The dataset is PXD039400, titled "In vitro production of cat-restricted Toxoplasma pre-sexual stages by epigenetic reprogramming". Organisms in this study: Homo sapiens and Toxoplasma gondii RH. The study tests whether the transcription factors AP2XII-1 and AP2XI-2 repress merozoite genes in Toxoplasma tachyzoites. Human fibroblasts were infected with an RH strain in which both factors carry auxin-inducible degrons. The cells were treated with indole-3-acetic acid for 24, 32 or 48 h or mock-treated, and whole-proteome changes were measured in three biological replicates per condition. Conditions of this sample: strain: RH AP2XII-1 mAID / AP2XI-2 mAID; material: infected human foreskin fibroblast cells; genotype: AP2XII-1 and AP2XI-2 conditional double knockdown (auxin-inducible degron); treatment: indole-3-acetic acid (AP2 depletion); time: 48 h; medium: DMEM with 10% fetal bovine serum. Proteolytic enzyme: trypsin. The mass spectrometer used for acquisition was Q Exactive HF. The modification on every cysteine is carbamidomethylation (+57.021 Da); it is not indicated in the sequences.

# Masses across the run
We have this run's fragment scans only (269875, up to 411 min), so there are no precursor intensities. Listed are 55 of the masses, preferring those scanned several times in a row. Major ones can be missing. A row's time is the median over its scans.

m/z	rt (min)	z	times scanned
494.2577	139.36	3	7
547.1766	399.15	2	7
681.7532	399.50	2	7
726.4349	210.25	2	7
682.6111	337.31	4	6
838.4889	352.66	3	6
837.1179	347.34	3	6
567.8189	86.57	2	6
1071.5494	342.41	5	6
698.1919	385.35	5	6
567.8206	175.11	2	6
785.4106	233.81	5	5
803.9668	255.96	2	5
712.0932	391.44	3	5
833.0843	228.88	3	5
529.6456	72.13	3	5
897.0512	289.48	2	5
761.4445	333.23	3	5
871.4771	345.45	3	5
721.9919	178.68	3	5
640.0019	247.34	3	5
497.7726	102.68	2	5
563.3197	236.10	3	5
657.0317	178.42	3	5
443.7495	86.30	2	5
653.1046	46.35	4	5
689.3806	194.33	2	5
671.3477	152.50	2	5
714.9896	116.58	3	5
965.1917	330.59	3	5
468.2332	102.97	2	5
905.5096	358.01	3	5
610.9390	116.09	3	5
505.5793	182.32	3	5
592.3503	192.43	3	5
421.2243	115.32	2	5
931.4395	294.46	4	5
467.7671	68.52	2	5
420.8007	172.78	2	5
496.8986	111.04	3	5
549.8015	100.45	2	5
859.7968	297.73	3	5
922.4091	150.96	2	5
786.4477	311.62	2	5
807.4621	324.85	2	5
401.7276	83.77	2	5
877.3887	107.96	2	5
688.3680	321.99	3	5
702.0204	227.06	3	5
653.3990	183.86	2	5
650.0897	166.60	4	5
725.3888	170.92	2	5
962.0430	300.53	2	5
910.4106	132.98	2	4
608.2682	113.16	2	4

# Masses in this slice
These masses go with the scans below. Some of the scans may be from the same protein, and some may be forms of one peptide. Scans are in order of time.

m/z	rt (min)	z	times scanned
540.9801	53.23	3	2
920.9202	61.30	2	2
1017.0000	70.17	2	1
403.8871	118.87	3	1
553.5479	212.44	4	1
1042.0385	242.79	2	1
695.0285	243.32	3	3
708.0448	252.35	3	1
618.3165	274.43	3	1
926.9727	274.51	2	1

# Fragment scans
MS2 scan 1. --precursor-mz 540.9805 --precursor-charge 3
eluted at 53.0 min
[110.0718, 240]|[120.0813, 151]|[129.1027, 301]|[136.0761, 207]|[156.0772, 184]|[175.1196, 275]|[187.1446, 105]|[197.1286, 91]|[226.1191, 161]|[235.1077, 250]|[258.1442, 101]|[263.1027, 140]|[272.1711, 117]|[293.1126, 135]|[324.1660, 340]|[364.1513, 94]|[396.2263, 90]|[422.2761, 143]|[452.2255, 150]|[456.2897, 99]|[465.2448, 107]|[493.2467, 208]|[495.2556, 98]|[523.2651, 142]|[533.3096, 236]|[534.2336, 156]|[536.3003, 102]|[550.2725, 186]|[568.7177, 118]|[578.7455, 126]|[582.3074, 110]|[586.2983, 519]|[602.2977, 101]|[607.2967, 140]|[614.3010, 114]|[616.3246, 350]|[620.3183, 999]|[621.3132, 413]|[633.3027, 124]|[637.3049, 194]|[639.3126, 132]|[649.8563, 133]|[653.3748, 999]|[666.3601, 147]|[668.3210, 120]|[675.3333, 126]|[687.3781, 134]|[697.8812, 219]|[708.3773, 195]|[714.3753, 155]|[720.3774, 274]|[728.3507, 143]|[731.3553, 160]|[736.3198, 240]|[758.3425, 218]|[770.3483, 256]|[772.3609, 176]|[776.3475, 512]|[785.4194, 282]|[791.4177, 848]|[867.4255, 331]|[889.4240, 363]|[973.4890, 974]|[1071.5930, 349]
Proposed sequence: IIPPVKPQQPAGAPAH - probable, 90%
Source protein: Putative transmembrane protein (BN1205_015760, B9Q589, Toxoplasma gondii)
Peaks accounted for: 156.0772 [y1], 324.1660 [y3], 452.2255 [y5], 523.2651 [y6], 620.3183 [y7], 973.4890 [y10], 697.8812 [y14^2], 731.3553 [y8-NH3], 226.1191 [PAG internal], 422.2761 [PPVK internal], 465.2448 [PAGAPA internal], 110.0718 [immonium H]

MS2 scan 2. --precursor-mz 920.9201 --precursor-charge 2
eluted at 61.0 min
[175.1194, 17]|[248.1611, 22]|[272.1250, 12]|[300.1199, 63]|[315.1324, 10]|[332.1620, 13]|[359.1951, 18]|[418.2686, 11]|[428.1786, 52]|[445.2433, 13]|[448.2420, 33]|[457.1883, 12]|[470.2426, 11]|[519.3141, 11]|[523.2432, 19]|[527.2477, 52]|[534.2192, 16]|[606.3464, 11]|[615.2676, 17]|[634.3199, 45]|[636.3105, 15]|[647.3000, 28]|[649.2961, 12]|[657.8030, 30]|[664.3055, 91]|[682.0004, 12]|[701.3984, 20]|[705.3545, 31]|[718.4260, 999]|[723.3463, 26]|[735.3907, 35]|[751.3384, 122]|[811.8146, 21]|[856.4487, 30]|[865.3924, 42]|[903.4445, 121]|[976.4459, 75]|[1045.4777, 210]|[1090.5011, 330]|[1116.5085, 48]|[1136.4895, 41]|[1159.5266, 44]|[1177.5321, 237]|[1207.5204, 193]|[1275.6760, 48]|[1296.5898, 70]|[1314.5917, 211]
Proposed sequence: [+42.0106]-ADAQVHSPQCAWAETK - secure, 99%
Source protein: CS domain protein (BN1205_059010, B9QQK5, Toxoplasma gondii)
Peaks accounted for: 248.1611 [y2], 448.2420 [y4], 634.3199 [y5], 705.3545 [y6], 865.3924 [y7], 1090.5011 [y9], 1177.5321 [y10], 1314.5917 [y11], 657.8030 [y11^2], 300.1199 [b3], 428.1786 [b4], 527.2477 [b5], 664.3055 [b6], 751.3384 [b7], 976.4459 [b9], 1136.4895 [b10], 1207.5204 [b11], 359.1951 [y3-H2O], 1159.5266 [y10-H2O], 1296.5898 [y11-H2O], 272.1250 [a3], 636.3105 [a6], 723.3463 [a7], 315.1324 [DAQ internal], 457.1883 [PQCA internal]

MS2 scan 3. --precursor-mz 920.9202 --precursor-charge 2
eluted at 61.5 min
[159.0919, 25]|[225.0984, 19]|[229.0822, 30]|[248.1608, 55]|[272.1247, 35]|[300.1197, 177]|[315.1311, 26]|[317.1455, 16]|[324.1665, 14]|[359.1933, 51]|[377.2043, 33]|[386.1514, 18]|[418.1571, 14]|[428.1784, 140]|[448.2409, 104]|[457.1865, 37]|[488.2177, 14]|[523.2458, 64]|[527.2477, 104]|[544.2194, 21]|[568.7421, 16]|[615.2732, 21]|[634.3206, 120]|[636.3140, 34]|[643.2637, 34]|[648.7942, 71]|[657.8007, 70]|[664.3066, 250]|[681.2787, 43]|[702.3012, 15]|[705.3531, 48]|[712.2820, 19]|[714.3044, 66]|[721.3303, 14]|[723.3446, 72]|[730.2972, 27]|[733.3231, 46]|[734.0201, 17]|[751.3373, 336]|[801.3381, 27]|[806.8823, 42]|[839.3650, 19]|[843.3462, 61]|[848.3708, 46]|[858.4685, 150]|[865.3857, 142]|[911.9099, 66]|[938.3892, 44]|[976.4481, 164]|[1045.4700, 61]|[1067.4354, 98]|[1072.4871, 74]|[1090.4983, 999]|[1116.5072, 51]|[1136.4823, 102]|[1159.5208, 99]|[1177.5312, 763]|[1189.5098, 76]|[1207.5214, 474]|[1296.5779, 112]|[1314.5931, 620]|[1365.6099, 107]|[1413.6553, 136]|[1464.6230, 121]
Same precursor as scan 2. Recurring here: that scan's y4, y5, y6, y7, y9, y10, y11 and y11^2.
Proposed sequence: [+42.0106]-ADAQVHSPQCAWAETK - secure, 99%
Source protein: CS domain protein (BN1205_059010, B9QQK5, Toxoplasma gondii)
Peaks accounted for: 248.1608 [y2], 377.2043 [y3], 448.2409 [y4], 634.3206 [y5], 705.3531 [y6], 865.3857 [y7], 1090.4983 [y9], 1177.5312 [y10], 1314.5931 [y11], 657.8007 [y11^2], 1413.6553 [y12], 806.8823 [y14^2], 229.0822 [b2], 300.1197 [b3], 428.1784 [b4], 527.2477 [b5], 664.3066 [b6], 751.3373 [b7], 976.4481 [b9], 1136.4823 [b10], 568.7421 [b10^2], 1207.5214 [b11], 1464.6230 [b13], 359.1933 [y3-H2O], 848.3708 [y7-NH3], 488.2177 [y8-H2O^2], 1072.4871 [y9-H2O], 1159.5208 [y10-H2O], 1296.5779 [y11-H2O], 648.7942 [y11-H2O^2], 733.3231 [b7-H2O], 1189.5098 [b11-H2O], 272.1247 [a3], 636.3140 [a6], 723.3446 [a7], 911.9099 [p-H2O^2], 225.0984 [HS internal], 315.1311 [DAQ internal], 324.1665 [VHS internal], 386.1514 [PQC internal], 418.1571 [CAW internal], 457.1865 [PQCA internal], 643.2637 [PQCAW internal], 714.3044 [PQCAWA internal], 159.0919 [immonium W]

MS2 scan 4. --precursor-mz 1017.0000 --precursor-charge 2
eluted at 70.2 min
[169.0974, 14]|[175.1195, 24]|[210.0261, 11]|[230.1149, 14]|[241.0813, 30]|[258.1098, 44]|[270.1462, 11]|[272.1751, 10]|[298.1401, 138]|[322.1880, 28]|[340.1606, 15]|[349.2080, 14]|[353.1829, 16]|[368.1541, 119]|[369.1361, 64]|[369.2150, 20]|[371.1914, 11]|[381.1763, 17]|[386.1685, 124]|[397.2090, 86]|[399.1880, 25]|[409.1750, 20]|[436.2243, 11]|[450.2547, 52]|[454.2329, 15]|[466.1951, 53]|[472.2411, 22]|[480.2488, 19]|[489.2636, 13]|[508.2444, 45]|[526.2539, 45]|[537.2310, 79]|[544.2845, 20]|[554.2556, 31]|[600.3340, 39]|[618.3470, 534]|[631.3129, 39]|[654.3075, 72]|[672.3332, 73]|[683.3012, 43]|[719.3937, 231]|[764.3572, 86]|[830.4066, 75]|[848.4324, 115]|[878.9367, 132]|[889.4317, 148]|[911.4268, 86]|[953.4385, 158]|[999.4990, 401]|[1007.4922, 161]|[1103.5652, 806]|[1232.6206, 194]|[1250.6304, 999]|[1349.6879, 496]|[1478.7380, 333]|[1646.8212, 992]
Proposed sequence: QEQPAEVFSPAETPATTTK picked at isotope +1 - secure, 99%
Source protein: SNARE associated Golgi protein (BN1205_109440, B9QP69, Toxoplasma gondii)
Peaks accounted for: 349.2080 [y3], 450.2547 [y4], 618.3470 [y6], 719.3937 [y7], 848.4324 [y8], 1103.5652 [y11], 1250.6304 [y12], 1349.6879 [y13], 1478.7380 [y14], 1646.8212 [y16], 258.1098 [b2], 386.1685 [b3], 554.2556 [b5], 683.3012 [b6], 600.3340 [y6-H2O], 999.4990 [y10-NH3], 1232.6206 [y12-H2O], 878.9367 [y17-H2O^2], 241.0813 [b2-NH3], 368.1541 [b3-H2O], 369.1361 [b3-NH3], 466.1951 [b4-NH3], 537.2310 [b5-NH3], 764.3572 [b7-H2O], 911.4268 [b8-H2O], 230.1149 [a2], 1007.4922 [p-H2O^2], 169.0974 [PA internal], 270.1462 [TPA internal], 298.1401 [PAE internal], 371.1914 [TPAT internal], 397.2090 [PAEV internal], 399.1880 [PAET internal], 472.2411 [PATTT internal], 631.3129 [PAEVFS internal]

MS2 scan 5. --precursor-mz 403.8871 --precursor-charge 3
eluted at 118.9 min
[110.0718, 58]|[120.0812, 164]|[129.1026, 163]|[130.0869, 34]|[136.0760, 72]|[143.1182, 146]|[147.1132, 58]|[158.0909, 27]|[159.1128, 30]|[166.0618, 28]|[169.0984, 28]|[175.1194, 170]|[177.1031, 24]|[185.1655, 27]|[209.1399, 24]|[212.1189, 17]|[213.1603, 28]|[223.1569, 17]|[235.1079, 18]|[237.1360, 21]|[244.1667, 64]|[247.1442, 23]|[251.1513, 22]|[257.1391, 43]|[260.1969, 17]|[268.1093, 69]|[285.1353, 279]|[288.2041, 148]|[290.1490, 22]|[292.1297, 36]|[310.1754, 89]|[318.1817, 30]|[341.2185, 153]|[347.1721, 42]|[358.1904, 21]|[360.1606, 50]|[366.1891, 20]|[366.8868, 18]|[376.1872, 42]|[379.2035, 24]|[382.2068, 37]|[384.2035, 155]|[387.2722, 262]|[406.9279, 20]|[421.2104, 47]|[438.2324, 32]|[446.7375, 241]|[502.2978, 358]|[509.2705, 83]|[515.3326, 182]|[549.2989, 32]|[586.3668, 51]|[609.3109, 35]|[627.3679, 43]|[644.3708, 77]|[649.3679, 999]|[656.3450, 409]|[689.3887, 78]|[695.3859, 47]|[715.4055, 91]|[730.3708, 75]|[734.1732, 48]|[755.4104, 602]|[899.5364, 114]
Proposed sequence: GIFHVFAQYK - secure, 99%
Source protein: SNARE associated Golgi protein (BN1205_109440, B9QP69, Toxoplasma gondii)
Peaks accounted for: 147.1132 [y1], 310.1754 [y2], 438.2324 [y3], 509.2705 [y4], 656.3450 [y5], 755.4104 [y6], 446.7375 [y7^2], 318.1817 [b3], 129.1026 [y1-H2O], 130.0869 [y1-NH3], 421.2104 [y3-NH3], 143.1182 [a2], 347.1721 [FAQ internal], 384.2035 [FHV internal], 110.0718 [immonium H], 120.0812 [immonium F], 136.0760 [immonium Y]

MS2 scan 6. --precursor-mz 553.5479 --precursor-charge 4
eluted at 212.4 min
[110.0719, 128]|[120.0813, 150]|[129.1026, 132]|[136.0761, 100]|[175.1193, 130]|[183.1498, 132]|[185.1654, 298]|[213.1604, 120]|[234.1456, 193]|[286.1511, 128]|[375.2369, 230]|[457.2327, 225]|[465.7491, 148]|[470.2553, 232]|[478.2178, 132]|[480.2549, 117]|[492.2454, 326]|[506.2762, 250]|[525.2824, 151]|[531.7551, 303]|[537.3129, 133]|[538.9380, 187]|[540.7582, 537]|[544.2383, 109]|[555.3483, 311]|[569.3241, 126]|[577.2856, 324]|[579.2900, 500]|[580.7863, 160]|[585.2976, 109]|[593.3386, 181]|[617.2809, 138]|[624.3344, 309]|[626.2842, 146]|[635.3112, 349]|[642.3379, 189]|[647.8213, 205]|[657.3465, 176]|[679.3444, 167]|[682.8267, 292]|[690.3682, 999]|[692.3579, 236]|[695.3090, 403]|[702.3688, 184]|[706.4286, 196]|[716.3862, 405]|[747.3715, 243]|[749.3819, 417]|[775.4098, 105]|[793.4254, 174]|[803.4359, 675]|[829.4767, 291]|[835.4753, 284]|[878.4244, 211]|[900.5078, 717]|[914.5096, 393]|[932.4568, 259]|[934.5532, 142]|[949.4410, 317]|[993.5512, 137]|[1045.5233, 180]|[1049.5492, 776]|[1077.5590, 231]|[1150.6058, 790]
Proposed sequence: KAFAFHLDFPHPIIVEDSK - secure, 99%
Source protein: CS domain protein (BN1205_059010, B9QQK5, Toxoplasma gondii)
Peaks accounted for: 234.1456 [y2], 478.2178 [y4], 577.2856 [y5], 690.3682 [y6], 900.5078 [y8], 702.3688 [b6], 465.7491 [b8^2], 1077.5590 [b9], 129.1026 [y1-H2O], 457.2327 [b8-NH3^2], 579.2900 [b10-NH3^2], 647.8213 [b11-NH3^2], 110.0719 [immonium H], 120.0813 [immonium F]

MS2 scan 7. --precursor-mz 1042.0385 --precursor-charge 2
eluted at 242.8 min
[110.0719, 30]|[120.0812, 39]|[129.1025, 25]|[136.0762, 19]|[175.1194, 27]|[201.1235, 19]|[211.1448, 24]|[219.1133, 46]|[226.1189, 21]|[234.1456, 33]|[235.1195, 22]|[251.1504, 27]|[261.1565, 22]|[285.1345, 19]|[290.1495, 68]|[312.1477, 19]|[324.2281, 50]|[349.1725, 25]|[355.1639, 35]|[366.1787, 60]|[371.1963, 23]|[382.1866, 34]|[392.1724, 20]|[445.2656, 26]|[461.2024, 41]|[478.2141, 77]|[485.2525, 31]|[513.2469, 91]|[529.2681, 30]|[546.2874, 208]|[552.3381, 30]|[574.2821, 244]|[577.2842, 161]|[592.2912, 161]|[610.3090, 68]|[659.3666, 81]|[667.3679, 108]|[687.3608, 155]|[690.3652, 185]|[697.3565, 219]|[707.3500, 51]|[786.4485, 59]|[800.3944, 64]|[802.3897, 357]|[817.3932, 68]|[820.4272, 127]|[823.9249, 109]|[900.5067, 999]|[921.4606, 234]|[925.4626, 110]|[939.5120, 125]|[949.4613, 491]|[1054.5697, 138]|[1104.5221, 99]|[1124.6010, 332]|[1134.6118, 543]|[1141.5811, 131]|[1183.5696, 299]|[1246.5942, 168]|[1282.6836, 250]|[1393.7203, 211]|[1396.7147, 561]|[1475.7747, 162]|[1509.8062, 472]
Relative to scan 6, the neutral mass is about 128.10 Da lighter. Shared peaks include that scan's y2, y4, y5, y6 and y8. Moved by the same mass: that scan's b6 to 574.2821 (b5 here), b9 to 949.4613 (b8 here).
Proposed sequence: AFAFHLDFPHPIIVEDSK - secure, 99%
Source protein: CS domain protein (BN1205_059010, B9QQK5, Toxoplasma gondii)
Peaks accounted for: 234.1456 [y2], 349.1725 [y3], 478.2141 [y4], 577.2842 [y5], 690.3652 [y6], 900.5067 [y8], 1134.6118 [y10], 1396.7147 [y12], 1509.8062 [y13], 823.9249 [y14^2], 219.1133 [b2], 290.1495 [b3], 574.2821 [b5], 687.3608 [b6], 802.3897 [b7], 949.4613 [b8], 1183.5696 [b10], 592.2912 [b10^2], 1393.7203 [b12], 697.3565 [b12^2], 925.4626 [b16^2], 129.1025 [y1-H2O], 546.2874 [a5], 659.3666 [a6], 921.4606 [a8], 211.1448 [PI internal], 235.1195 [PH internal], 251.1504 [HL internal], 285.1345 [FH internal], 324.2281 [PII internal], 366.1787 [FAF internal], 382.1866 [FPH internal], 513.2469 [FHLD internal], 552.3381 [PIIVE internal], 667.3679 [PIIVED internal], 110.0719 [immonium H], 120.0812 [immonium F]

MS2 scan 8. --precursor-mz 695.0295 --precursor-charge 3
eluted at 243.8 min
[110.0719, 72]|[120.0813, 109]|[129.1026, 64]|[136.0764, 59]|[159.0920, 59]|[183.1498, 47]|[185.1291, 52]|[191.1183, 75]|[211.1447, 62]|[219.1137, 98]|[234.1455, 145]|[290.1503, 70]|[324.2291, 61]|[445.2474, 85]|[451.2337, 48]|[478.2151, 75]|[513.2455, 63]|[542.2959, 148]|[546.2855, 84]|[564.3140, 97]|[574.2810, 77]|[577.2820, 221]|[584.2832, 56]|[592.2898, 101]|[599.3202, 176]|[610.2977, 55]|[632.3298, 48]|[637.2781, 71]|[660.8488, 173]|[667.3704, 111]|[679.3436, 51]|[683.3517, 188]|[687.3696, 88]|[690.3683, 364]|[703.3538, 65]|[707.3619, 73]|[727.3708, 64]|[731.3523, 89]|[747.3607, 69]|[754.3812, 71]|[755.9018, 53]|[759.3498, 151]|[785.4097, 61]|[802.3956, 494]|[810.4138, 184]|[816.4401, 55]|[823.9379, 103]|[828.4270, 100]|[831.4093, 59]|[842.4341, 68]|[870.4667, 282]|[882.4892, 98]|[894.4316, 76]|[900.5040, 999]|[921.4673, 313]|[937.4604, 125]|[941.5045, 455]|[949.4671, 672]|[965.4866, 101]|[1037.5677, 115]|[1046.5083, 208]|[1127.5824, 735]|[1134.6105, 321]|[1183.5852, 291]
The same neutral mass as scan 7, in a different charge state. Shared peaks include that scan's b10^2, y2, y4, y5, y6, y8, y10 and y14^2.
Proposed sequence: AFAFHLDFPHPIIVEDSK - secure, 99%
Source protein: CS domain protein (BN1205_059010, B9QQK5, Toxoplasma gondii)
Peaks accounted for: 234.1455 [y2], 478.2151 [y4], 577.2820 [y5], 690.3683 [y6], 900.5040 [y8], 1037.5677 [y9], 1134.6105 [y10], 823.9379 [y14^2], 219.1137 [b2], 290.1503 [b3], 574.2810 [b5], 687.3696 [b6], 802.3956 [b7], 949.4671 [b8], 1046.5083 [b9], 1183.5852 [b10], 592.2898 [b10^2], 129.1026 [y1-H2O], 882.4892 [y8-H2O], 632.3298 [y11-H2O^2], 191.1183 [a2], 546.2855 [a5], 921.4673 [a8], 183.1498 [PI-CO internal], 211.1447 [PI internal], 324.2291 [PII internal], 513.2455 [FHLD internal], 667.3704 [PIIVED internal], 110.0719 [immonium H], 120.0813 [immonium F]

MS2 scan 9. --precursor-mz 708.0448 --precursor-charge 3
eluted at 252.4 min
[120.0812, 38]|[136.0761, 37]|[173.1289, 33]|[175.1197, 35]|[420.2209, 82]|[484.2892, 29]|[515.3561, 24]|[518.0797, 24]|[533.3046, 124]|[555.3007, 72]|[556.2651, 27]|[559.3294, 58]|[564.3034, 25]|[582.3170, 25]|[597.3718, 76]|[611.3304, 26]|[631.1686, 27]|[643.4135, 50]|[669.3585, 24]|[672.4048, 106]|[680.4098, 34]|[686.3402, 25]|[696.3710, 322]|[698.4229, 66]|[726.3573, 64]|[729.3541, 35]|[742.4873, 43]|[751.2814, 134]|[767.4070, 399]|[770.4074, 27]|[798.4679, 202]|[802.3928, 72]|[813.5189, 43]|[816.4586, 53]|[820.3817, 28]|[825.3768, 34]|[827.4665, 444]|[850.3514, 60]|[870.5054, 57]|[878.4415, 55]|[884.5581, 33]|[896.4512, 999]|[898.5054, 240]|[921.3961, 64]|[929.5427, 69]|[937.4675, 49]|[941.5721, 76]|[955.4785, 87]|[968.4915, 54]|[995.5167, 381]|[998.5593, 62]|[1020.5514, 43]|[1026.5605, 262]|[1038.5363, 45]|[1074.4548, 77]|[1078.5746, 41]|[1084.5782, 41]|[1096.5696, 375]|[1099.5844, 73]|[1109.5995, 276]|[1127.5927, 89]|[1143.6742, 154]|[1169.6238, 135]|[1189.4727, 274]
Proposed sequence: LRDVLTEAQTVEAYLSSAR - secure, 99%
Source protein: Putative transmembrane protein (BN1205_015760, B9Q589, Toxoplasma gondii)
Peaks accounted for: 175.1197 [y1], 420.2209 [y4], 533.3046 [y5], 696.3710 [y6], 767.4070 [y7], 896.4512 [y8], 995.5167 [y9], 1096.5696 [y10], 484.2892 [b4], 597.3718 [b5], 698.4229 [b6], 827.4665 [b7], 898.5054 [b8], 1026.5605 [b9], 564.3034 [b10^2], 878.4415 [y8-H2O], 680.4098 [b6-H2O], 1109.5995 [b10-H2O], 555.3007 [b10-H2O^2], 669.3585 [b12-H2O^2], 870.5054 [a8], 998.5593 [a9], 136.0761 [immonium Y]

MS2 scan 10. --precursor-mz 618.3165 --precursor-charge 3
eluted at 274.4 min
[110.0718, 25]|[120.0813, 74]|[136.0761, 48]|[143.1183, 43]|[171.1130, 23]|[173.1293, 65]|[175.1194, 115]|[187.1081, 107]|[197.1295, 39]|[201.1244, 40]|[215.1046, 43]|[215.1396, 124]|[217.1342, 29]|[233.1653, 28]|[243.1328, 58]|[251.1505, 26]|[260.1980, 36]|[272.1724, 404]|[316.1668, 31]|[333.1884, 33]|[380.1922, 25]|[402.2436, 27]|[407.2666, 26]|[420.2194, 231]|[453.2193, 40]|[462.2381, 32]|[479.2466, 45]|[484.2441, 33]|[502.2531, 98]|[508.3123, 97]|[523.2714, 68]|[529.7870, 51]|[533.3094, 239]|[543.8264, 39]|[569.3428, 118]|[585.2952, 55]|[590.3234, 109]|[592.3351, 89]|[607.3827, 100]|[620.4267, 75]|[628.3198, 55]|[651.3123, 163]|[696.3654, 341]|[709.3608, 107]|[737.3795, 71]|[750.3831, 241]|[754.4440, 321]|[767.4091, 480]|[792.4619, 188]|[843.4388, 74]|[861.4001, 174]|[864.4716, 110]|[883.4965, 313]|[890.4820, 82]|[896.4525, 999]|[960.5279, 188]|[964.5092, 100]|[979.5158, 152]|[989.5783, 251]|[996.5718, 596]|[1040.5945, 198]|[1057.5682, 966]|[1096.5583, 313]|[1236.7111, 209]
Relative to scan 9, the neutral mass is about 269.18 Da lighter. Shared peaks include scan 9's y1, y4, y5, y6, y7, y8 and y10. Shifted by that mass: scan 9's b4 to 215.1046 (b2 here).
Proposed sequence: DVLTEAQTVEAYLSSAR - secure, 99%
Source protein: Putative transmembrane protein (BN1205_015760, B9Q589, Toxoplasma gondii)
Peaks accounted for: 175.1194 [y1], 333.1884 [y3], 420.2194 [y4], 533.3094 [y5], 696.3654 [y6], 767.4091 [y7], 896.4525 [y8], 1096.5583 [y10], 215.1046 [b2], 316.1668 [y3-NH3], 750.3831 [y7-NH3], 187.1081 [a2], 136.0761 [immonium Y]

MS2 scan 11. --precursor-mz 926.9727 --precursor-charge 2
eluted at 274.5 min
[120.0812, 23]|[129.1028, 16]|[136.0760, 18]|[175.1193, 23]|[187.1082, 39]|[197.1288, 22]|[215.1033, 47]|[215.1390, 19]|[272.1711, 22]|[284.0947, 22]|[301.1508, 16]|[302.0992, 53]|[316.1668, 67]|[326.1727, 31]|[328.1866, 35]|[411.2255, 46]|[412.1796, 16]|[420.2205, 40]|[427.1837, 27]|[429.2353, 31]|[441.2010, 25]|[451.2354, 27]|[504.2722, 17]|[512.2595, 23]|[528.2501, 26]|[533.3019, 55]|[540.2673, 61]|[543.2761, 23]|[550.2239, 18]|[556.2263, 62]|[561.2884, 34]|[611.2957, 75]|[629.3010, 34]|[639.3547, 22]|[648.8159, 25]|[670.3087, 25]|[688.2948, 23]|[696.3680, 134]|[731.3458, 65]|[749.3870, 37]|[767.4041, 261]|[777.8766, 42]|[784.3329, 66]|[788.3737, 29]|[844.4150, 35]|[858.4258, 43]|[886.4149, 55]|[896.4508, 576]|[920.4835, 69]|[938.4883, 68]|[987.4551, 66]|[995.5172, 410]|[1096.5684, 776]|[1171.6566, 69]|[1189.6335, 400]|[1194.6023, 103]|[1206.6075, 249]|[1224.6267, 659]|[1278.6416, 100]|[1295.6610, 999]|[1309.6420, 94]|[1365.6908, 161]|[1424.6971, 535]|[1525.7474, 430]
Same neutral mass as scan 10, in a different charge state and at about the same time. The peaks in common include scan 10's b2, y1, y4, y5, y6, y7, y8 and y10.
Proposed sequence: DVLTEAQTVEAYLSSAR - secure, 99%
Source protein: Putative transmembrane protein (BN1205_015760, B9Q589, Toxoplasma gondii)
Peaks accounted for: 175.1193 [y1], 420.2205 [y4], 533.3019 [y5], 696.3680 [y6], 767.4041 [y7], 896.4508 [y8], 995.5172 [y9], 1096.5684 [y10], 1224.6267 [y11], 1295.6610 [y12], 1424.6971 [y13], 1525.7474 [y14], 215.1033 [b2], 328.1866 [b3], 429.2353 [b4], 858.4258 [b8], 316.1668 [y3-NH3], 749.3870 [y7-H2O], 1206.6075 [y11-H2O], 1278.6416 [y12-NH3], 411.2255 [b4-H2O], 540.2673 [b5-H2O], 611.2957 [b6-H2O], 187.1082 [a2], 197.1288 [LT-H2O internal], 215.1390 [LT internal], 301.1508 [AQT internal], 136.0760 [immonium Y]

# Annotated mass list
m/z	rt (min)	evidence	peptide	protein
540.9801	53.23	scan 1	IIPPVKPQQPAGAPAH	Putative transmembrane protein (B9Q589)
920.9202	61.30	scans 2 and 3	[+42.0106]-ADAQVHSPQCAWAETK	CS domain protein (B9QQK5)
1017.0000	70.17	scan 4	QEQPAEVFSPAETPATTTK picked at isotope +1	SNARE associated Golgi protein (B9QP69)
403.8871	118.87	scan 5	GIFHVFAQYK	SNARE associated Golgi protein (B9QP69)
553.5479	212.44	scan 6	KAFAFHLDFPHPIIVEDSK	CS domain protein (B9QQK5)
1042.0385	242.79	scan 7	AFAFHLDFPHPIIVEDSK	CS domain protein (B9QQK5)
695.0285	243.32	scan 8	AFAFHLDFPHPIIVEDSK	CS domain protein (B9QQK5)
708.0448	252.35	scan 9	LRDVLTEAQTVEAYLSSAR	Putative transmembrane protein (B9Q589)
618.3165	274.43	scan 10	DVLTEAQTVEAYLSSAR	Putative transmembrane protein (B9Q589)
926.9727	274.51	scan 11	DVLTEAQTVEAYLSSAR	Putative transmembrane protein (B9Q589)

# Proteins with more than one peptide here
- Scans 1, 9, 10 and 11: 3 peptides of Putative transmembrane protein (BN1205_015760, B9Q589, Toxoplasma gondii). These scans cover residues 246-264 and 274-289 of its 289 residues.
- Scans 2, 3, 6, 7 and 8: 3 peptides of CS domain protein (BN1205_059010, B9QQK5, Toxoplasma gondii). These scans cover residues 2-17 and 50-68 of its 232 residues.
- Scans 4 and 5: 2 peptides of SNARE associated Golgi protein (BN1205_109440, B9QP69, Toxoplasma gondii). These scans cover residues 156-165 and 395-413 of its 422 residues.